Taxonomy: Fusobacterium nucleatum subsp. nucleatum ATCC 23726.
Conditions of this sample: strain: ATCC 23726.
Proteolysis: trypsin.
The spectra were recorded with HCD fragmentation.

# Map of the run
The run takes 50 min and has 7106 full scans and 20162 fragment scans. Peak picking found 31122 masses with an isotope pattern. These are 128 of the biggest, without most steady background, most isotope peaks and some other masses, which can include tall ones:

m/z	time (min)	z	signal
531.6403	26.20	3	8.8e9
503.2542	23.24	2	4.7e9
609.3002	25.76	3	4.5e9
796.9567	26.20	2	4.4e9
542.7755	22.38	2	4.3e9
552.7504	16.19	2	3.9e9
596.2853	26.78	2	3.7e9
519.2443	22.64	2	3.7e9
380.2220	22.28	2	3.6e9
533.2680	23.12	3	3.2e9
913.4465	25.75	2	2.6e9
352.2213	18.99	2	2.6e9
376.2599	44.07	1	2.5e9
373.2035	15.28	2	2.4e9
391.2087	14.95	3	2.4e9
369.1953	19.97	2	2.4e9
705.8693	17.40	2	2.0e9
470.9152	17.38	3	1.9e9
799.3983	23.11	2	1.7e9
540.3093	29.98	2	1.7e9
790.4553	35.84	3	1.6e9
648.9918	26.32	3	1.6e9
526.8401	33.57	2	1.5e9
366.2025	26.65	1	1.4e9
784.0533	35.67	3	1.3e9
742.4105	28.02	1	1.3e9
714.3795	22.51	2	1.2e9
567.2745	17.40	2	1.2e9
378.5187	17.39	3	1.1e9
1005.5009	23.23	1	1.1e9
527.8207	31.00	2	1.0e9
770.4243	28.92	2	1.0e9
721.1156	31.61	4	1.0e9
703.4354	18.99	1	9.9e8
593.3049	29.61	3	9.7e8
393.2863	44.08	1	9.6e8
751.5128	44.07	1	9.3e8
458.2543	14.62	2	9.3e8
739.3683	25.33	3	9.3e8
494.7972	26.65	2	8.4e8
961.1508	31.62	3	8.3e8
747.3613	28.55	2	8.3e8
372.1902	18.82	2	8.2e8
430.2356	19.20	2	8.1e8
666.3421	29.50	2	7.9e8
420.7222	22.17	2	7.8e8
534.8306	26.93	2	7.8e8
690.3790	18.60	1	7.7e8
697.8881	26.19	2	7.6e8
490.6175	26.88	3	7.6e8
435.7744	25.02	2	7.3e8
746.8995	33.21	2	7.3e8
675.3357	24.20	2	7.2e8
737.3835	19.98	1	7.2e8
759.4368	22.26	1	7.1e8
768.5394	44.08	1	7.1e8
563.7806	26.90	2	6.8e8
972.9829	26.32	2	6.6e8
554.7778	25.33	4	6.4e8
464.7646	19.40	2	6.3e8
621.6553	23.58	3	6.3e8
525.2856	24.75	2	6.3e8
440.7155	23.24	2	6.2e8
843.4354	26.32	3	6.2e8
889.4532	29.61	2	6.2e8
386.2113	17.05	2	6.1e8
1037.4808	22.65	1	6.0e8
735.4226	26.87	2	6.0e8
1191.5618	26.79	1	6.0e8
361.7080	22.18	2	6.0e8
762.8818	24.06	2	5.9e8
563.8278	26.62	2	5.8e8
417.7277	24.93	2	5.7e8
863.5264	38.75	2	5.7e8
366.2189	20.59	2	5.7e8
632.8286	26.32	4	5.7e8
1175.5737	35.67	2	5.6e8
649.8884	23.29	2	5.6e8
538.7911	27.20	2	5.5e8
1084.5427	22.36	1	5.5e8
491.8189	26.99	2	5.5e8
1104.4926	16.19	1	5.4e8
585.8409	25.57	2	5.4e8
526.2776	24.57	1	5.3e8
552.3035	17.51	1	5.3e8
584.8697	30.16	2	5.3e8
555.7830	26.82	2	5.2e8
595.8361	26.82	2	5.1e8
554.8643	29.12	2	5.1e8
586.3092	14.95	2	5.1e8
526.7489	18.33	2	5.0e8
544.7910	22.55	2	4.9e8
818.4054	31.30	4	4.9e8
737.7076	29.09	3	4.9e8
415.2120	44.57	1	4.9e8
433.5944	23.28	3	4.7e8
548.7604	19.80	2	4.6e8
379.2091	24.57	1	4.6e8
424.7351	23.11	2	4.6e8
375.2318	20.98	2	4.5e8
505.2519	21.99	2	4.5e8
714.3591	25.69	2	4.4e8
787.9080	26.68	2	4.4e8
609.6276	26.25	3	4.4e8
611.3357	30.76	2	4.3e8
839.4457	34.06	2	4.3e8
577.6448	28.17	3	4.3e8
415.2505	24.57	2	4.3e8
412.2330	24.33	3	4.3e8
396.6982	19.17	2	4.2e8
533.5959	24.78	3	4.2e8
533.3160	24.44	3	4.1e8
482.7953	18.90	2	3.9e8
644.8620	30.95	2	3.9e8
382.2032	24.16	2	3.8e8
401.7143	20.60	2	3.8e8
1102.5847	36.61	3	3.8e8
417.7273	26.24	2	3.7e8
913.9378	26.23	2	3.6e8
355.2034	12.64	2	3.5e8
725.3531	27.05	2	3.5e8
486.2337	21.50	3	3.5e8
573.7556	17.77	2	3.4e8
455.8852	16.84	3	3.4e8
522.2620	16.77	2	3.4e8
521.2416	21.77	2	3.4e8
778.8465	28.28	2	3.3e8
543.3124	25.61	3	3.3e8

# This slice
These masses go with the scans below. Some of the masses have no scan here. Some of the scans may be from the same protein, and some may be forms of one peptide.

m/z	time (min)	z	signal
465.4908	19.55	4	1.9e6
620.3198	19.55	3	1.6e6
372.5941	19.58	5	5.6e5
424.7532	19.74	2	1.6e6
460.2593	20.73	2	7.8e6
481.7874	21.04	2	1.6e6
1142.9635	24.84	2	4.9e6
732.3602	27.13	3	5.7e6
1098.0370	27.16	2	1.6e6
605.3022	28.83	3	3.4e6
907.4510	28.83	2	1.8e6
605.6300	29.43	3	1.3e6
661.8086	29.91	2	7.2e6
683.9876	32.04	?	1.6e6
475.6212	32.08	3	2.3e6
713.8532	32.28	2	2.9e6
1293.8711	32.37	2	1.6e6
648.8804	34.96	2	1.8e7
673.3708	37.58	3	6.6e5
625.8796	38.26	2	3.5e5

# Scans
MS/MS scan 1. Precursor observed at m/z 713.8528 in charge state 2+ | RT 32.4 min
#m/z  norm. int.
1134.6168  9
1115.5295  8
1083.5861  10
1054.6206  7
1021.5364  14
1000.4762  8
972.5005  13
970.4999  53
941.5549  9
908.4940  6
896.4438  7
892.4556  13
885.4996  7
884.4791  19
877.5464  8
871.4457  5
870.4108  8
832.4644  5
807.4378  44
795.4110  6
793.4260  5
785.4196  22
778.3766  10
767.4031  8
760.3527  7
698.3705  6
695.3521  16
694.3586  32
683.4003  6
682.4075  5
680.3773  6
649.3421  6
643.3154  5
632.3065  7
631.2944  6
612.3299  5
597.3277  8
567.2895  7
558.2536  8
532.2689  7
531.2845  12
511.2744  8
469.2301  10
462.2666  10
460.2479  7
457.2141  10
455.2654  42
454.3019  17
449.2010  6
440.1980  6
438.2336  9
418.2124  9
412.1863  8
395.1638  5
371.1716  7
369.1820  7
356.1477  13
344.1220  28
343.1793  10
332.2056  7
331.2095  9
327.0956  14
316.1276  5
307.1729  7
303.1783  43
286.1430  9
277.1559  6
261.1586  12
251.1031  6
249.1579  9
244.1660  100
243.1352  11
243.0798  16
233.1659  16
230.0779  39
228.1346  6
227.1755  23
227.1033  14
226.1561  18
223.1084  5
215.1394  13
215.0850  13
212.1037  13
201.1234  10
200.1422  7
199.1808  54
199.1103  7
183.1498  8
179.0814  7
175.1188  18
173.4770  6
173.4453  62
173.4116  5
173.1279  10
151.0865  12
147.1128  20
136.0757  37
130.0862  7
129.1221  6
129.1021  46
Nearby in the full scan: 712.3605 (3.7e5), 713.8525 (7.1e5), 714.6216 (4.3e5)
Peptide: DNNLYLYLDGAR
Reliability: high, 99%
Runners-up: -
Fragment annotation: {"136.0757": "imm Y", "175.1188": "y1", "230.0779": "b2", "286.1430": "int(LDG)", "303.1783": "y3", "316.1276": "a3", "327.0956": "b3-NH3", "344.1220": "b3", "418.2124": "y4", "449.2010": "int(YLDG)", "531.2845": "y5", "694.3586": "y6", "807.4378": "y7", "970.4999": "y8", "1083.5861": "y9"}

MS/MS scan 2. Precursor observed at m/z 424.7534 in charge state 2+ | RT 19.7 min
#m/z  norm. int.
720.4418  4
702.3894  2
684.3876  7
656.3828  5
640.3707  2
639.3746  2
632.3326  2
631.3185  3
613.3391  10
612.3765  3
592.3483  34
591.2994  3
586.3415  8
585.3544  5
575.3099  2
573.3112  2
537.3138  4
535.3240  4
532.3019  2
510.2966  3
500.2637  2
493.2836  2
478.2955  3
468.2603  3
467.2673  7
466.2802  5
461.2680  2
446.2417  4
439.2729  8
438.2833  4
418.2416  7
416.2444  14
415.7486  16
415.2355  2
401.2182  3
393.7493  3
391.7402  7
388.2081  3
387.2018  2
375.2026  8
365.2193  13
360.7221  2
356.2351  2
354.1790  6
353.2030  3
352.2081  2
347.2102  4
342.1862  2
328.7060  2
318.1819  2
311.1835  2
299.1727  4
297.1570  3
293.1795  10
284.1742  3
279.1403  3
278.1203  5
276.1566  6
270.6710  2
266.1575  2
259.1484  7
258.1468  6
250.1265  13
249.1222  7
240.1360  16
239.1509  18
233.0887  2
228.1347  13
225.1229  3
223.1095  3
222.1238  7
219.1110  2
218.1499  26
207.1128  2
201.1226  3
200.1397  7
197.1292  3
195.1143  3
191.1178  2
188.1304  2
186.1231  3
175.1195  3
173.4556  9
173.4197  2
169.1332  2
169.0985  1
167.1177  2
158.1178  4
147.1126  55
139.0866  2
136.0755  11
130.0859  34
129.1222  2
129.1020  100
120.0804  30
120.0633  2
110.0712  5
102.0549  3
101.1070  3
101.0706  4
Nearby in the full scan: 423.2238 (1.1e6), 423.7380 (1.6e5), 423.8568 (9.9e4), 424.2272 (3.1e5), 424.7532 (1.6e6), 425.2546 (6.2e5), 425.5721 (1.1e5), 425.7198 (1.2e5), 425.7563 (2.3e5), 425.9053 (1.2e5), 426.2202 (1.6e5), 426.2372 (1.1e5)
Peptide: QKGGLFAK
Reliability: high, 99%
Runners-up: -
Fragment annotation: {"101.0706": "a1", "101.1070": "imm K", "120.0804": "imm F", "129.1020": "y1-H2O", "130.0859": "y1-NH3", "147.1126": "y1", "186.1231": "int(KG)", "191.1178": "int(FA-CO)", "200.1397": "y2-H2O", "201.1226": "y2-NH3", "218.1499": "y2", "219.1110": "int(FA)", "228.1347": "int(GGL)", "239.1509": "b2-H2O", "240.1360": "b2-NH3", "297.1570": "b3-NH3", "318.1819": "int(GLF)", "347.2102": "y3-H2O", "352.2081": "y7-NH3++", "354.1790": "b4-NH3", "360.7221": "y7++", "365.2193": "y3", "375.2026": "int(GGLF)", "415.7486": "precursor-H2O++", "416.2444": "precursor-NH3++", "461.2680": "y4-NH3", "466.2802": "b5-H2O", "467.2673": "b5-NH3", "478.2955": "y4", "535.3240": "y5", "575.3099": "y6-NH3", "592.3483": "y6", "613.3391": "b6-H2O", "684.3876": "b7-H2O", "702.3894": "b7", "720.4418": "y7"}

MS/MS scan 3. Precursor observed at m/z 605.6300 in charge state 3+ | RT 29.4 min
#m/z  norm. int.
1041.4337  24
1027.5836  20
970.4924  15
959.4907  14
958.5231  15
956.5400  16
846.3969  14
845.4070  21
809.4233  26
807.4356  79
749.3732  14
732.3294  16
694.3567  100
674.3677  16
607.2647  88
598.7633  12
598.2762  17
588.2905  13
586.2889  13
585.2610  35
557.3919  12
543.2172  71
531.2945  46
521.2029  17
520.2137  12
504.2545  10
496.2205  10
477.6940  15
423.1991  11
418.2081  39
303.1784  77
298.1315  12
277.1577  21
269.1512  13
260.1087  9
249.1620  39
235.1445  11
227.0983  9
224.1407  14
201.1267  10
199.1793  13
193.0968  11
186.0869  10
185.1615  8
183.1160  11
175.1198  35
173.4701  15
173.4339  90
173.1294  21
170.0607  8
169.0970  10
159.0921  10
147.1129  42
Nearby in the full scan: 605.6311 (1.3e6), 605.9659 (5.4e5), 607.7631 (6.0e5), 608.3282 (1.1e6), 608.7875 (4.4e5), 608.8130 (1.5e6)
Against scan 1, the neutral mass is about 388.18 Da heavier. The peaks in common include that scan's y1, y3, y4, y5, y6, y7 and y8.
Peptide: VC[+57.0215]KDN[+0.9840]NLYLYLDGAR
Reliability: low, 55%
Runners-up: VC[+57.0215]KDNN[+0.9840]LYLYLDGAR (very low, 35%)
Fragment annotation (first sequence): {"175.1198": "y1", "260.1087": "b2", "303.1784": "y3", "418.2081": "y4", "423.1991": "b7++", "496.2205": "b8-NH3++", "531.2945": "y5", "694.3567": "y6", "807.4356": "y7", "970.4924": "y8"}

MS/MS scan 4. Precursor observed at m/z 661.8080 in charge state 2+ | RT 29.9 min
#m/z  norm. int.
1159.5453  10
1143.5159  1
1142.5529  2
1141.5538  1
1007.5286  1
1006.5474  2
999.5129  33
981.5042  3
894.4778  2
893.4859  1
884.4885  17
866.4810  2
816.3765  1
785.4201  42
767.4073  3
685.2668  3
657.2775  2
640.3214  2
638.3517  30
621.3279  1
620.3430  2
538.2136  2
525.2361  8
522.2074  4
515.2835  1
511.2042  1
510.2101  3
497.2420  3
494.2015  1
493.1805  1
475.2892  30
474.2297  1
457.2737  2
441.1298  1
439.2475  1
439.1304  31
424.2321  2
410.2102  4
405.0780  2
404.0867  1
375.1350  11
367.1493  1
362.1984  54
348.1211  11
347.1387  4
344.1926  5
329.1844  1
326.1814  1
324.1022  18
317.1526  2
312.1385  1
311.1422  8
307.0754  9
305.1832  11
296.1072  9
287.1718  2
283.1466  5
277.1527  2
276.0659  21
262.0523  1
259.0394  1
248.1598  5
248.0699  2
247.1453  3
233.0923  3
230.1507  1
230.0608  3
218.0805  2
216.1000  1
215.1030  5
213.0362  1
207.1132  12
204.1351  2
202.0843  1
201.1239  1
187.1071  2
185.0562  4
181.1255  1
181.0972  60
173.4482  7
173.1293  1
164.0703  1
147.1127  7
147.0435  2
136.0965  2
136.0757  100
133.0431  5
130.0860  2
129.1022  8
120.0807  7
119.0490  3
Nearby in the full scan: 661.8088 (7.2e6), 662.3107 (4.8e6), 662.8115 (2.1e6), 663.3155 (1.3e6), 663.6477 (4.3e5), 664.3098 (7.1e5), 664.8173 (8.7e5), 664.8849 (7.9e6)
Peptide: YC[+57.0215]DVFYIGGTK
Reliability: high, 99%
Runners-up: -
Fragment annotation: {"120.0807": "imm F", "129.1022": "y1-H2O", "130.0860": "y1-NH3", "133.0431": "imm C(cam)", "136.0757": "imm Y", "147.1127": "y1", "187.1071": "int(DV-CO)", "215.1030": "int(DV)", "216.1000": "int(GGT)", "230.1507": "y2-H2O", "247.1453": "int(VF)", "248.0699": "int(C[+57.0215]D-CO)", "248.1598": "y2", "276.0659": "int(C[+57.0215]D)", "277.1527": "int(YI)", "283.1466": "int(FY-CO)", "287.1718": "y3-H2O", "296.1072": "a2", "305.1832": "y3", "311.1422": "int(FY)", "324.1022": "b2", "329.1844": "int(IGGT)", "344.1926": "y4-H2O", "362.1984": "y4", "375.1350": "int(C[+57.0215]DV)", "410.2102": "int(VFY)", "439.1304": "b3", "457.2737": "y5-H2O", "475.2892": "y5", "525.2361": "int(DVFY)", "620.3430": "y6-H2O", "621.3279": "y6-NH3", "638.3517": "y6", "685.2668": "b5", "767.4073": "y7-H2O", "785.4201": "y7", "866.4810": "y8-H2O", "884.4885": "y8", "981.5042": "y9-H2O", "999.5129": "y9", "1159.5453": "y10"}

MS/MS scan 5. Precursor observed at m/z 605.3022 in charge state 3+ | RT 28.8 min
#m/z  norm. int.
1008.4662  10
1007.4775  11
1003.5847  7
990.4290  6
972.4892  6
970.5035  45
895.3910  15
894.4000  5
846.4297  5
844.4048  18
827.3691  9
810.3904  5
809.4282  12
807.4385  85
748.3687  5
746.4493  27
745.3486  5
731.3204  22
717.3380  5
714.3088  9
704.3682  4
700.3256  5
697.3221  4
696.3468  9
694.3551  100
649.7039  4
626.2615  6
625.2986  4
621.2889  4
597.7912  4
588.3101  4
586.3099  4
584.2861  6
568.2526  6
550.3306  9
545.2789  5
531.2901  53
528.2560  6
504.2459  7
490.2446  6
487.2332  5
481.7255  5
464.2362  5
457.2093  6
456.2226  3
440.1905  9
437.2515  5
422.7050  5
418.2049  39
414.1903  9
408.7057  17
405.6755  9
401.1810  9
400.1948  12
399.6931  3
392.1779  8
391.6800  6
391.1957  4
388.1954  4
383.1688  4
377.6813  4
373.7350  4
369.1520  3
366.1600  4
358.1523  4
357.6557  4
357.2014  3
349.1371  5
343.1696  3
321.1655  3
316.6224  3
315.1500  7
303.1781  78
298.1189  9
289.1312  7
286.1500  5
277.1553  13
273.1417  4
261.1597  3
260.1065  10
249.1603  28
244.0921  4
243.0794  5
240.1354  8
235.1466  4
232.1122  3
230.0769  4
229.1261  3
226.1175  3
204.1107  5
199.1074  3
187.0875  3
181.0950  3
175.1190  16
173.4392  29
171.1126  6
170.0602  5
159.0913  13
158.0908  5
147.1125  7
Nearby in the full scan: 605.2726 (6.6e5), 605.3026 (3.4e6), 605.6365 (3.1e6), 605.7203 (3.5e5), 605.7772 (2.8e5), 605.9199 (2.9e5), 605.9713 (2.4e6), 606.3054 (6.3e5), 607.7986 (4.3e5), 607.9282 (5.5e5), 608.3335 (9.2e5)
Against scan 1, this peptide measures about 387.19 Da heavier. The peaks in common include scan 1's y1, y3, y4, y5, y6, y7 and y8. Moved by the same mass: scan 1's b3 to 731.3204 (b6 here).
Peptide: VC[+57.0215]KDNNLYLYLDGAR
Reliability: high, 99%
Runners-up: -
Fragment annotation: {"158.0908": "y1-NH3", "175.1190": "y1", "229.1261": "y2-NH3", "230.0769": "int(DN)", "232.1122": "a2", "244.0921": "int(DGA)", "249.1603": "int(LY-CO)", "260.1065": "b2", "277.1553": "int(LY)", "286.1500": "y3-NH3", "289.1312": "int(C[+57.0215]K)", "303.1781": "y3", "366.1600": "b6++", "388.1954": "b3", "391.1957": "int(NLY)", "400.1948": "y4-H2O", "401.1810": "y4-NH3", "414.1903": "b7-NH3++", "418.2049": "y4", "422.7050": "b7++", "531.2901": "y5", "694.3551": "y6", "731.3204": "b6", "807.4385": "y7", "827.3691": "b7-NH3", "844.4048": "b7", "970.5035": "y8", "990.4290": "b8-NH3", "1007.4775": "b8"}

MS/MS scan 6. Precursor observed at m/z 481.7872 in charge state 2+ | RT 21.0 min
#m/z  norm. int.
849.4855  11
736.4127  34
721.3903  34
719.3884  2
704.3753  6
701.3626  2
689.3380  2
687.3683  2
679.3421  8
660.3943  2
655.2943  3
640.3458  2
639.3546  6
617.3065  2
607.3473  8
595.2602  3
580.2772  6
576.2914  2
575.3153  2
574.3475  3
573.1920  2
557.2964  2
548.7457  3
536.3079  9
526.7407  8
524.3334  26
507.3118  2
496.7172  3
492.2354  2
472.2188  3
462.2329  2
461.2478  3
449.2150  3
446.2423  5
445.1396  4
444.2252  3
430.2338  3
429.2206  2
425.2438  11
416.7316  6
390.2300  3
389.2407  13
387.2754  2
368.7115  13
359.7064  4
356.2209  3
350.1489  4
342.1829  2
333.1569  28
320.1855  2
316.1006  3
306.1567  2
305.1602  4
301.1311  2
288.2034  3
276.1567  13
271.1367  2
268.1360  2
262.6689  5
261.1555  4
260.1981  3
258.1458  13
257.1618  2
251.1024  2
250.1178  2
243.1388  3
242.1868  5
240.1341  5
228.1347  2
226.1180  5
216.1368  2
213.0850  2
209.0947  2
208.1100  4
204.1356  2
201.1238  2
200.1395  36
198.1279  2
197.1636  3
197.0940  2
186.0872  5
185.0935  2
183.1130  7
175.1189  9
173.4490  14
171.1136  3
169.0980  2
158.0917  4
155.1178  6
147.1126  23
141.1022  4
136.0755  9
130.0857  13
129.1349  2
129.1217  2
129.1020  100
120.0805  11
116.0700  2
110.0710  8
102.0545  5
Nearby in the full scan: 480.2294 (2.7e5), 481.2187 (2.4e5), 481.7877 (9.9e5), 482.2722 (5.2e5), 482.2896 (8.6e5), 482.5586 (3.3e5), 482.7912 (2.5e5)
Peptide: IKNAFIEK
Reliability: high, 98%
Runners-up: -
Fragment annotation: {"102.0545": "imm E", "120.0805": "imm F", "129.1020": "y1-H2O", "130.0857": "y1-NH3", "147.1126": "y1", "242.1868": "b2", "258.1458": "y2-H2O", "276.1567": "y2", "333.1569": "int(NAF)", "389.2407": "y3", "416.7316": "y7-NH3++", "425.2438": "y7++", "446.2423": "int(NAFI)", "536.3079": "y4", "607.3473": "y5", "721.3903": "y6", "849.4855": "y7"}

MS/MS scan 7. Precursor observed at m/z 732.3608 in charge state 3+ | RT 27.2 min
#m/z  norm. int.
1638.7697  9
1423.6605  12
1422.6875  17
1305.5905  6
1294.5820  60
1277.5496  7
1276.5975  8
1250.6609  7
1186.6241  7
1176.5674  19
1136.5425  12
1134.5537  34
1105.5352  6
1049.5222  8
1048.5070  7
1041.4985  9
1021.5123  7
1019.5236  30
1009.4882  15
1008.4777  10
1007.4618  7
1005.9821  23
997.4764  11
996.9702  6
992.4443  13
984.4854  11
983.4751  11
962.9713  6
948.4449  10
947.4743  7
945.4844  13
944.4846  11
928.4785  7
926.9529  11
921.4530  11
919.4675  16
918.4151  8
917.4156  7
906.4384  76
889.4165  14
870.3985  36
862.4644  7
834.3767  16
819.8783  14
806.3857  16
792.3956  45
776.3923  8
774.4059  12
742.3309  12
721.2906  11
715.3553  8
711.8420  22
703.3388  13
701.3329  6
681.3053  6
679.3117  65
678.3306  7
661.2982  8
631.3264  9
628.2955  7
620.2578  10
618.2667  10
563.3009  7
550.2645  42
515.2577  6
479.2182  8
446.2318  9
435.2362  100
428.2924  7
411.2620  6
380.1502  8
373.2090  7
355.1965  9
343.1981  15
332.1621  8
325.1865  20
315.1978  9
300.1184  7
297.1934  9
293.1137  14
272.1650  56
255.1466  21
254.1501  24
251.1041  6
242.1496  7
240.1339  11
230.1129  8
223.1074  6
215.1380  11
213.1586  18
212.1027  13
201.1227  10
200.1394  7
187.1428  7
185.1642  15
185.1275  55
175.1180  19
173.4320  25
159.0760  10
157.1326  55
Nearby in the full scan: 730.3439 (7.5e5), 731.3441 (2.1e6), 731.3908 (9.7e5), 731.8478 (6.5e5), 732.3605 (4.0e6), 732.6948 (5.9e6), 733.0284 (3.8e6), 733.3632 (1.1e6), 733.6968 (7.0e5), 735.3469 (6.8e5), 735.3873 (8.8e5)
Peptide: LASALTSEKC[+57.0215]DINLEDYPR
Reliability: high, 99%
Runners-up: -
Fragment annotation: {"157.1326": "a2", "159.0760": "int(AS)", "175.1180": "y1", "185.1275": "b2", "212.1027": "int(ASA-H2O)", "230.1129": "int(ASA)", "254.1501": "b3-H2O", "255.1466": "y2-NH3", "272.1650": "b3", "325.1865": "b4-H2O", "343.1981": "b4", "373.2090": "int(SALT)", "435.2362": "y3", "550.2645": "y4", "661.2982": "y5-H2O", "679.3117": "y5", "703.3388": "y11-NH3++", "711.8420": "y11++", "792.3956": "y6", "819.8783": "y13++", "870.3985": "y14++", "889.4165": "y7-NH3", "906.4384": "y7", "926.9529": "y15++", "996.9702": "y17-H2O++", "997.4764": "y17-NH3++", "1005.9821": "y17++", "1019.5236": "y8", "1041.4985": "y18++", "1134.5537": "y9", "1176.5674": "b11", "1277.5496": "y10-NH3", "1294.5820": "y10", "1422.6875": "y11", "1638.7697": "y13"}

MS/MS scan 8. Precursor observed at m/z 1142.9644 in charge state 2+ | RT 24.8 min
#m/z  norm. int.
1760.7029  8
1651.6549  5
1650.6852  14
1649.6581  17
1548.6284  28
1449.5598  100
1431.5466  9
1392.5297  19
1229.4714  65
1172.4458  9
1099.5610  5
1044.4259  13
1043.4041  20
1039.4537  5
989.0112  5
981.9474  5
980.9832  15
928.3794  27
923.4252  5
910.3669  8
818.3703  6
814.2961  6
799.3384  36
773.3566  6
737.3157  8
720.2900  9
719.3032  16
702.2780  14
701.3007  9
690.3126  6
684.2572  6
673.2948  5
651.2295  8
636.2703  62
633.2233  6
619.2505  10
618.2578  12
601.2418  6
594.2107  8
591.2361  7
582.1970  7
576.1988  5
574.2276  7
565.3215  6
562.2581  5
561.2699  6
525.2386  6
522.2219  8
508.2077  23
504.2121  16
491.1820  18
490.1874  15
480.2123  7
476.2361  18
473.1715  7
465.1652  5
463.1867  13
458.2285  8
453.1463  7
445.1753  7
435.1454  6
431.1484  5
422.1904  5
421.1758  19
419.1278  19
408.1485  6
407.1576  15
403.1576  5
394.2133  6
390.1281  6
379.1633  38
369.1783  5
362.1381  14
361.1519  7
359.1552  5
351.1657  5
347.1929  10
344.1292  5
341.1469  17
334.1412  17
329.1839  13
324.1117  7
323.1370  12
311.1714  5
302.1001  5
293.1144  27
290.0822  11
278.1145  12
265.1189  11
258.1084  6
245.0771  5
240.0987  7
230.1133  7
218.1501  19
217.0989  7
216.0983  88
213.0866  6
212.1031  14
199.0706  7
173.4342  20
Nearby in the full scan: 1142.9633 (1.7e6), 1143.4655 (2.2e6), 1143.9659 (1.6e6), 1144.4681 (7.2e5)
Peptide: TNYEQTVGYGEDEYC[+57.0215]EEAK
Reliability: high, 99%
Runners-up: -
Fragment annotation: {"199.0706": "b2-NH3", "212.1031": "int(QT-H2O)", "216.0983": "b2", "217.0989": "b2 M+1", "218.1501": "y2", "230.1133": "int(QT)", "240.0987": "int(EQ-H2O)", "245.0771": "int(ED)", "258.1084": "int(EQ)", "265.1189": "int(YE-CO)", "278.1145": "int(NY)", "290.0822": "int(C[+57.0215]E)", "293.1144": "int(YE)", "302.1001": "int(GED)", "329.1839": "y3-H2O", "341.1469": "int(EQT-H2O)", "347.1929": "y3", "351.1657": "a3", "359.1552": "int(EQT)", "361.1519": "b3-H2O", "362.1381": "b3-NH3", "379.1633": "b3", "407.1576": "int(NYE)", "419.1278": "int(C[+57.0215]EE)", "421.1758": "int(YEQ)", "453.1463": "int(EYC[+57.0215])", "458.2285": "y4-H2O", "465.1652": "int(YGED)", "476.2361": "y4", "480.2123": "a4", "490.1874": "b4-H2O", "491.1820": "b4-NH3", "508.2077": "b4", "522.2219": "int(YEQT)", "618.2578": "b5-H2O", "619.2505": "y5-NH3", "636.2703": "b5", "719.3032": "b6-H2O", "720.2900": "b6-NH3", "737.3157": "b6", "799.3384": "y6", "818.3703": "b7-H2O", "910.3669": "y7-H2O", "928.3794": "y7", "1039.4537": "b9-NH3", "1043.4041": "y8", "1172.4458": "y9", "1229.4714": "y10", "1392.5297": "y11", "1431.5466": "y12-H2O", "1449.5598": "y12", "1548.6284": "y13", "1649.6581": "b14", "1760.7029": "y15-NH3"}

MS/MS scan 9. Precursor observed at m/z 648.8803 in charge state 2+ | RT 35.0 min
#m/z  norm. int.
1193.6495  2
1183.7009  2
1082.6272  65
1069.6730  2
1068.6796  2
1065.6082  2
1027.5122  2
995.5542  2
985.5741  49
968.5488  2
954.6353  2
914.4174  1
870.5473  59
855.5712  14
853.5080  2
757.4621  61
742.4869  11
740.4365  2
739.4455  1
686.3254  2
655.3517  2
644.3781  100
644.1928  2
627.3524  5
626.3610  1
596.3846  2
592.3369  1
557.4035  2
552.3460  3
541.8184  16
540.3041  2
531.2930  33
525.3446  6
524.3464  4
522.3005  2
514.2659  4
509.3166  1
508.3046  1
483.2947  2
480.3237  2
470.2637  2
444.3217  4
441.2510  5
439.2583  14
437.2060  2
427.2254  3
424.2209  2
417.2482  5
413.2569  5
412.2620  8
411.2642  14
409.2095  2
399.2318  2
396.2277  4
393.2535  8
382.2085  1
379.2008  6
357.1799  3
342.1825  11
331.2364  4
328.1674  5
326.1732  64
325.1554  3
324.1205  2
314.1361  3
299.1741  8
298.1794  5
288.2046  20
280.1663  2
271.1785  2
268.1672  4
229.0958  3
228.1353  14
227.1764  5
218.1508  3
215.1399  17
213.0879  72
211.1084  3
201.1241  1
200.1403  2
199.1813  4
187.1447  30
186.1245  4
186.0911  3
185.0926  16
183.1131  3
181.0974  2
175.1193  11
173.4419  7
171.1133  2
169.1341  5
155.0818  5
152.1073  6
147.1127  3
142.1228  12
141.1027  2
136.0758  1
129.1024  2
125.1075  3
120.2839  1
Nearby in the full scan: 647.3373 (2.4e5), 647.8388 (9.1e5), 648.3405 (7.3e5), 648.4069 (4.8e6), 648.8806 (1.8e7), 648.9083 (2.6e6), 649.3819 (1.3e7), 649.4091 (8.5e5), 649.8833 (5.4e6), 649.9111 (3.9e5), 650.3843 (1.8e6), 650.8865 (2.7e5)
Peptide: LTPDLILNELR
Reliability: high, 99%
Runners-up: -
Fragment annotation: {"175.1193": "y1", "185.0926": "int(PD-CO)", "187.1447": "a2", "199.1813": "int(LI-CO)", "200.1403": "int(LN-CO)", "213.0879": "int(PD)", "215.1399": "b2", "227.1764": "int(LI)", "228.1353": "int(LN)", "271.1785": "y2-NH3", "288.2046": "y2", "314.1361": "int(TPD)", "326.1732": "int(PDL)", "357.1799": "int(LNE)", "399.2318": "y3-H2O", "409.2095": "b4-H2O", "417.2482": "y3", "427.2254": "b4", "439.2583": "int(PDLI)", "470.2637": "int(ILNE)", "514.2659": "y4-NH3", "522.3005": "b5-H2O", "531.2930": "y4", "540.3041": "b5", "541.8184": "y9++", "552.3460": "int(PDLIL)", "592.3369": "y10++", "626.3610": "y5-H2O", "627.3524": "y5-NH3", "644.3781": "y5", "739.4455": "y6-H2O", "740.4365": "y6-NH3", "757.4621": "y6", "870.5473": "y7", "968.5488": "y8-NH3", "985.5741": "y8", "1065.6082": "y9-NH3", "1082.6272": "y9"}

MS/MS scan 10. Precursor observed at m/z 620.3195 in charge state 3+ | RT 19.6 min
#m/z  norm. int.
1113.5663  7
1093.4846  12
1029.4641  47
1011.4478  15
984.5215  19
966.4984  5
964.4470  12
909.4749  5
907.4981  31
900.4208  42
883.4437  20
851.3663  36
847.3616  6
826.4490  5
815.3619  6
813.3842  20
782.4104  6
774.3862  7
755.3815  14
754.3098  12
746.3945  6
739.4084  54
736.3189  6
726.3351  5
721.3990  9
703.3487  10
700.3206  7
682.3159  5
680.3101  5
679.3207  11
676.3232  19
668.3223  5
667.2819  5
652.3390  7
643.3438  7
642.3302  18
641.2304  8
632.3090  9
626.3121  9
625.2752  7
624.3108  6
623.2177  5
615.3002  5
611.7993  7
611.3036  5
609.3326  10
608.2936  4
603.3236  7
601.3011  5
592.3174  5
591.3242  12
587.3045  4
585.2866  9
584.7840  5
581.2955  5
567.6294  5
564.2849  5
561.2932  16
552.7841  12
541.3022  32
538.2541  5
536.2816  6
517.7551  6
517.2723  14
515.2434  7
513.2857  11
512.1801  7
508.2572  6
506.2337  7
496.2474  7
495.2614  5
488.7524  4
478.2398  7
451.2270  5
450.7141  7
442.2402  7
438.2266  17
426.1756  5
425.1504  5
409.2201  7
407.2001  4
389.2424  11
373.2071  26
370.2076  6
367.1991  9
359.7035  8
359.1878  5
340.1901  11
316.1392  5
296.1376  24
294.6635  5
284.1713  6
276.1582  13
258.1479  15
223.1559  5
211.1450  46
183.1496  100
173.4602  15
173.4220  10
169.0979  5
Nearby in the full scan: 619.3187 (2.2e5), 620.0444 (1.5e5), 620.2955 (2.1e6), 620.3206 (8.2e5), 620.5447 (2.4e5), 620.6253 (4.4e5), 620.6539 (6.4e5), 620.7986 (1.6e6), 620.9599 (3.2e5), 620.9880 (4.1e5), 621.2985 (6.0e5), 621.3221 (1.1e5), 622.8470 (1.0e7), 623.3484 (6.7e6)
Peptide: TGHISIHETGAIEATGHK
Reliability: high, 99%
Runners-up: -
Fragment annotation: {"284.1713": "y2", "296.1376": "b3", "409.2201": "b4", "438.2266": "b8++", "442.2402": "y4", "478.2398": "b5-H2O", "488.7524": "b9++", "495.2614": "y5-H2O", "496.2474": "b5", "508.2572": "b10-H2O++", "513.2857": "y5", "552.7841": "b11++", "567.6294": "y16+++", "591.3242": "b6-H2O", "609.3326": "b6", "624.3108": "y6-H2O", "642.3302": "y6", "746.3945": "b7", "782.4104": "y15++", "826.4490": "y8", "966.4984": "y10-H2O", "984.5215": "y10", "1113.5663": "y11"}

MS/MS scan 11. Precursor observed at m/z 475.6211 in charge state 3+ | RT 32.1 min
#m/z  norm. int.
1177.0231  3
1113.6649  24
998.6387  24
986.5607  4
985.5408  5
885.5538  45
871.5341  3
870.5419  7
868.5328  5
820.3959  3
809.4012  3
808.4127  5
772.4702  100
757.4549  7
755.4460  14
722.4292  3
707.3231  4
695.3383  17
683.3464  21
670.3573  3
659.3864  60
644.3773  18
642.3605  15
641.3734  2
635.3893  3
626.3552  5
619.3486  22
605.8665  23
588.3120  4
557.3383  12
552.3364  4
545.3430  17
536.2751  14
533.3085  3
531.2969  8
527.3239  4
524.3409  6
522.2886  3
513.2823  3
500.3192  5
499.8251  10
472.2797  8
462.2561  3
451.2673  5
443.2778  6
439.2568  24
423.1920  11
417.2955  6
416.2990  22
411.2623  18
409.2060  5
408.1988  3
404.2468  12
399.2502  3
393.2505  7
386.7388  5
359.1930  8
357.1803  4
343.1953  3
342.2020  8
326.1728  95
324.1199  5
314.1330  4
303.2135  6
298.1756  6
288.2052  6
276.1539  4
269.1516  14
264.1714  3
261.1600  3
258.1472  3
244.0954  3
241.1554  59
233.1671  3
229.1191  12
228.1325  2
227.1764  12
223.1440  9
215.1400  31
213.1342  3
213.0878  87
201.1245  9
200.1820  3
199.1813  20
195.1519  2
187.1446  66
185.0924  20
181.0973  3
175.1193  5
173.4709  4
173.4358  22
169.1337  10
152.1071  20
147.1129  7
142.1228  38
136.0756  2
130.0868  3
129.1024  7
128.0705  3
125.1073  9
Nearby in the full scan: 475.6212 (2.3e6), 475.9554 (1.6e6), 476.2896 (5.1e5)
Compared with scan 9, the neutral mass is about 128.10 Da heavier. The peaks in common include scan 9's b2. Shifted by that mass: that scan's y1 to 303.2135 (y2 here), y2 to 416.2990 (y3 here), y3 to 545.3430 (y4 here), y4 to 659.3864 (y5 here), y5 to 772.4702 (y6 here).
Peptide: LTPDLILNELRK
Reliability: high, 99%
Runners-up: -
Fragment annotation: {"129.1024": "y1-H2O", "130.0868": "y1-NH3", "147.1129": "y1", "187.1446": "a2", "215.1400": "b2", "264.1714": "y4-H2O++", "303.2135": "y2", "314.1330": "int(TPD)", "326.1728": "int(PDL)", "342.2020": "int(DLI)", "357.1803": "int(LNE)", "386.7388": "y6++", "404.2468": "y10+++", "409.2060": "b4-H2O", "416.2990": "y3", "439.2568": "int(PDLI)", "443.2778": "y7++", "499.8251": "y8++", "513.2823": "int(NELR)", "522.2886": "b5-H2O", "545.3430": "y4", "557.3383": "y9++", "605.8665": "y10++", "641.3734": "y5-H2O", "642.3605": "y5-NH3", "659.3864": "y5", "755.4460": "y6-NH3", "772.4702": "y6", "868.5328": "y7-NH3", "885.5538": "y7", "998.6387": "y8", "1113.6649": "y9"}

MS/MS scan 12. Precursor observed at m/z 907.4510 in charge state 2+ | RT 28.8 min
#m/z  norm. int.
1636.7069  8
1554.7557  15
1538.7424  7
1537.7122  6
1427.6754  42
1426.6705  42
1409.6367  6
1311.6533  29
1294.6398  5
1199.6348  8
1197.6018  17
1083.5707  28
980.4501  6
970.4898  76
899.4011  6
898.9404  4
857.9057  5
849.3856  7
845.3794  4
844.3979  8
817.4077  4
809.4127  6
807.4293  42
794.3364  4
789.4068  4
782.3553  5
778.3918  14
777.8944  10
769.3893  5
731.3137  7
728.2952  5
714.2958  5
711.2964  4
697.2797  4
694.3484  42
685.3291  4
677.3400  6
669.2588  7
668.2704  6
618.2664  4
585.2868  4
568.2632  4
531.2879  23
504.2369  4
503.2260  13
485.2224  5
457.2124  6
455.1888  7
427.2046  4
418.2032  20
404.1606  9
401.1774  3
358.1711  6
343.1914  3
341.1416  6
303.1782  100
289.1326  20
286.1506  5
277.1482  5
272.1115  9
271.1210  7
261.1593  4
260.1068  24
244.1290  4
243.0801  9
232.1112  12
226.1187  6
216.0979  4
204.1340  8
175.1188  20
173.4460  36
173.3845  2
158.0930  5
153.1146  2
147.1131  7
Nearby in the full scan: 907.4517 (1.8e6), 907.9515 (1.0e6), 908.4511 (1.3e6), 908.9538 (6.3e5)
Same neutral mass as scan 5, at another charge and at about the same time. The peaks in common include scan 5's b7, y1, y3, y4, y5, y6, y7 and y8.
Peptide: VC[+57.0215]KDNNLYLYLDGAR
Reliability: high, 99%
Runners-up: -
Fragment annotation: {"158.0930": "y1-NH3", "175.1188": "y1", "232.1112": "a2", "244.1290": "int(KD)", "260.1068": "b2", "286.1506": "y3-NH3", "289.1326": "int(C[+57.0215]K)", "303.1782": "y3", "358.1711": "int(KDN)", "401.1774": "y4-NH3", "404.1606": "int(C[+57.0215]KD)", "418.2032": "y4", "485.2224": "b4-H2O", "503.2260": "b4", "504.2369": "b8++", "531.2879": "y5", "694.3484": "y6", "714.2958": "b6-NH3", "731.3137": "b6", "769.3893": "y13-NH3++", "777.8944": "y13++", "778.3918": "y13++ M+1", "807.4293": "y7", "844.3979": "b7", "849.3856": "y14-NH3++", "857.9057": "y14++", "898.9404": "precursor-NH3++", "970.4898": "y8", "1083.5707": "y9", "1294.6398": "y11-NH3", "1311.6533": "y11", "1426.6705": "y12", "1427.6754": "y12 M+1"}

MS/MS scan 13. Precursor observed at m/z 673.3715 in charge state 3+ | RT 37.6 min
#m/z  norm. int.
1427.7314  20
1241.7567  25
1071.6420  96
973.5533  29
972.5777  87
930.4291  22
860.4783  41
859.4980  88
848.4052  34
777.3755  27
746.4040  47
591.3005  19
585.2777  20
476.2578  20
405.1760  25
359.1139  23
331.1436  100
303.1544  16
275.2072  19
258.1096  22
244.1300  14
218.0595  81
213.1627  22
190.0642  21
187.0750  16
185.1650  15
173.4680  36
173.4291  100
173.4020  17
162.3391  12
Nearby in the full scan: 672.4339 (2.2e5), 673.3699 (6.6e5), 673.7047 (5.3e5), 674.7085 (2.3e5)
Peptide: C[+57.0215]GLLFGEAVVIINDEIKK
Reliability: high, 99%
Runners-up: -
Fragment annotation: {"190.0642": "a2", "218.0595": "b2", "258.1096": "int(GEA)", "275.2072": "y2", "303.1544": "a3", "331.1436": "b3", "405.1760": "int(FGEA)", "591.3005": "b5", "746.4040": "y6", "848.4052": "b8", "859.4980": "y7", "972.5777": "y8", "1071.6420": "y9", "1241.7567": "y11"}

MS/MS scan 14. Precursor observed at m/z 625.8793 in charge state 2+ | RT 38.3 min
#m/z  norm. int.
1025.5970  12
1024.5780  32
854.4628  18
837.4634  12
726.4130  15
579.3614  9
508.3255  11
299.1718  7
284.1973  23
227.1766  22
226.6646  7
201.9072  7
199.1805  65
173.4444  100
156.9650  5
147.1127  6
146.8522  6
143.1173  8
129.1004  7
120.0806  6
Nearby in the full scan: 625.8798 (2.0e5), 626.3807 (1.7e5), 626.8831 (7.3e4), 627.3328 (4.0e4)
Peptide: LLGIQFATLFK
Reliability: high, 99%
Runners-up: -
Fragment annotation: {"120.0806": "imm F", "129.1004": "y1-H2O", "147.1127": "y1", "199.1805": "a2", "227.1766": "b2", "284.1973": "b3", "299.1718": "int(GIQ)", "579.3614": "y5", "726.4130": "y6", "837.4634": "y7-NH3", "854.4628": "y7", "1024.5780": "y9"}

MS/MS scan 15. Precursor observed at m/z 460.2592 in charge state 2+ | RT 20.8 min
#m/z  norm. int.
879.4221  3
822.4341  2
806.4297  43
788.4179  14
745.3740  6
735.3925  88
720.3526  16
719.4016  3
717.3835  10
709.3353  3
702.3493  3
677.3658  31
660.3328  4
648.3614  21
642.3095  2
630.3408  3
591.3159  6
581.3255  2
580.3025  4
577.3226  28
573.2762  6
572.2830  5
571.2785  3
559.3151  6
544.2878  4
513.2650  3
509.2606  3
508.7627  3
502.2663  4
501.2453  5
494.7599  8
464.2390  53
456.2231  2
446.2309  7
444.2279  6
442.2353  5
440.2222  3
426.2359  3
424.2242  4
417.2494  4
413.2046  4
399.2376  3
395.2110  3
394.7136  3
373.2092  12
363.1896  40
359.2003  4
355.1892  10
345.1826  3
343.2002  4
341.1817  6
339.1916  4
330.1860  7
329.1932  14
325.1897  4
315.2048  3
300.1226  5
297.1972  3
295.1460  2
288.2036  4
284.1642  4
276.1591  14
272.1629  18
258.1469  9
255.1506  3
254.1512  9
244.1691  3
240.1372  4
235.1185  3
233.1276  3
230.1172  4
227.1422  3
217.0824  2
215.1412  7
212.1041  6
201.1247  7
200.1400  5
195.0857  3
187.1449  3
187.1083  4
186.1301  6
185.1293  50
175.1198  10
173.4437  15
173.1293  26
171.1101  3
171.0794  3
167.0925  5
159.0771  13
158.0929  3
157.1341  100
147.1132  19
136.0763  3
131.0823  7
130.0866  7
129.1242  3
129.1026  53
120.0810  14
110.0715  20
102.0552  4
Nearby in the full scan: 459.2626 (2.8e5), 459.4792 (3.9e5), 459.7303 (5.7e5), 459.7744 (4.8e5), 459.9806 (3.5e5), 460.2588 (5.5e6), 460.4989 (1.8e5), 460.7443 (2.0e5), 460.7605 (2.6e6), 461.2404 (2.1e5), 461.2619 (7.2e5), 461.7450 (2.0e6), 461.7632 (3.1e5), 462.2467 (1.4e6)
Compared with scan 7, this peptide measures about 1275.56 Da lighter. Shared peaks include that scan's b2, b3 and b4.
Peptide: LASALTSEK
Reliability: high, 99%
Runners-up: -
Fragment annotation: {"102.0552": "imm E", "129.1026": "y1-H2O", "130.0866": "y1-NH3", "131.0823": "int(AS-CO)", "147.1132": "y1", "157.1341": "a2", "159.0771": "int(AS)", "185.1293": "b2", "187.1449": "int(LT-CO)", "212.1041": "int(ASA-H2O)", "215.1412": "int(LT)", "217.0824": "int(SE)", "230.1172": "int(ASA)", "244.1691": "a3", "254.1512": "b3-H2O", "258.1469": "y2-H2O", "272.1629": "b3", "276.1591": "y2", "315.2048": "a4", "325.1897": "b4-H2O", "343.2002": "b4", "345.1826": "y3-H2O", "363.1896": "y3", "373.2092": "int(SALT)", "394.7136": "y8-H2O++", "446.2309": "y4-H2O", "464.2390": "y4", "559.3151": "y5-H2O", "577.3226": "y5", "648.3614": "y6", "717.3835": "y7-H2O", "735.3925": "y7", "788.4179": "y8-H2O", "806.4297": "y8"}

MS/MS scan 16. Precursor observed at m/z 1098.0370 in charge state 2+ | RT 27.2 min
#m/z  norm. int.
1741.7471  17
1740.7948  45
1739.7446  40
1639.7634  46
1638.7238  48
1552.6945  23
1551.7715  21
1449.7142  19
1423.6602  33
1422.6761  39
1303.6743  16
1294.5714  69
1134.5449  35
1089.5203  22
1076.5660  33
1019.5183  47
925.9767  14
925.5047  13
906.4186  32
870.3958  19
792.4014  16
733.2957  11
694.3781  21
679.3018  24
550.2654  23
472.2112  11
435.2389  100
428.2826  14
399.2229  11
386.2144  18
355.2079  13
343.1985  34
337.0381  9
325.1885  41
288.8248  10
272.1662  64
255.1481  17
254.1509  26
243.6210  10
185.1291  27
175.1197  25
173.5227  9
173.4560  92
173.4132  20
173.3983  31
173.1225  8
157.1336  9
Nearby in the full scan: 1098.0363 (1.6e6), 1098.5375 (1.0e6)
Same neutral mass as scan 7, in a different charge state and at about the same time. The peaks in common include that scan's y5, y6, y7, y8, y9, y10, y11 and y14++.
Peptide: LASALTSEKC[+57.0215]DINLEDYPR
Reliability: high, 99%
Runners-up: -
Fragment annotation: {"157.1336": "a2", "175.1197": "y1", "185.1291": "b2", "254.1509": "b3-H2O", "255.1481": "y2-NH3", "325.1885": "b4-H2O", "343.1985": "b4", "435.2389": "y3", "550.2654": "y4", "679.3018": "y5", "792.4014": "y6", "870.3958": "y14++", "906.4186": "y7", "1019.5183": "y8", "1089.5203": "precursor-NH3++", "1134.5449": "y9", "1294.5714": "y10", "1422.6761": "y11", "1638.7238": "y13"}

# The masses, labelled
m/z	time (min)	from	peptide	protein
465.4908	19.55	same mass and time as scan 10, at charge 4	TGHISIHETGAIEATGHK	ltaE
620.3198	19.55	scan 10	TGHISIHETGAIEATGHK	ltaE
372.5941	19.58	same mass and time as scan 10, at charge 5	TGHISIHETGAIEATGHK	ltaE
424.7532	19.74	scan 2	QKGGLFAK	ltaE
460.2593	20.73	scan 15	LASALTSEK	ltaE
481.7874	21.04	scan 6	IKNAFIEK	ltaE
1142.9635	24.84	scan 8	TNYEQTVGYGEDEYC[+57.0215]EEAK	ltaE
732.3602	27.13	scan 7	LASALTSEKC[+57.0215]DINLEDYPR	ltaE
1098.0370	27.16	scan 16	LASALTSEKC[+57.0215]DINLEDYPR	ltaE
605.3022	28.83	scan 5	VC[+57.0215]KDNNLYLYLDGAR	ltaE
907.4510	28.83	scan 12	VC[+57.0215]KDNNLYLYLDGAR	ltaE
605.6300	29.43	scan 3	VC[+57.0215]KDN[+0.9840]NLYLYLDGAR (uncertain)	ltaE
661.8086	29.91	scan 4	YC[+57.0215]DVFYIGGTK	ltaE
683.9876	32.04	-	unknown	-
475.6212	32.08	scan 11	LTPDLILNELRK	ltaE
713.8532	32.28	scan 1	DNNLYLYLDGAR	ltaE
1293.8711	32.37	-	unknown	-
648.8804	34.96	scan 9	LTPDLILNELR	ltaE
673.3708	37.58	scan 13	C[+57.0215]GLLFGEAVVIINDEIKK	ltaE
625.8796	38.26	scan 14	LLGIQFATLFK	ltaE

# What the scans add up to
- Scans 1, 2, 3, 4, 5, 6, 7, 8, 9, 10, 11, 12, 13, 14, 15 and 16: 13 peptides of Beta-eliminating lyase (ltaE, D5RDS2). These scans cover residues 23-41, 84-101, 112-123, 158-220, 228-235, 238-248 and 266-273 of its 340 residues.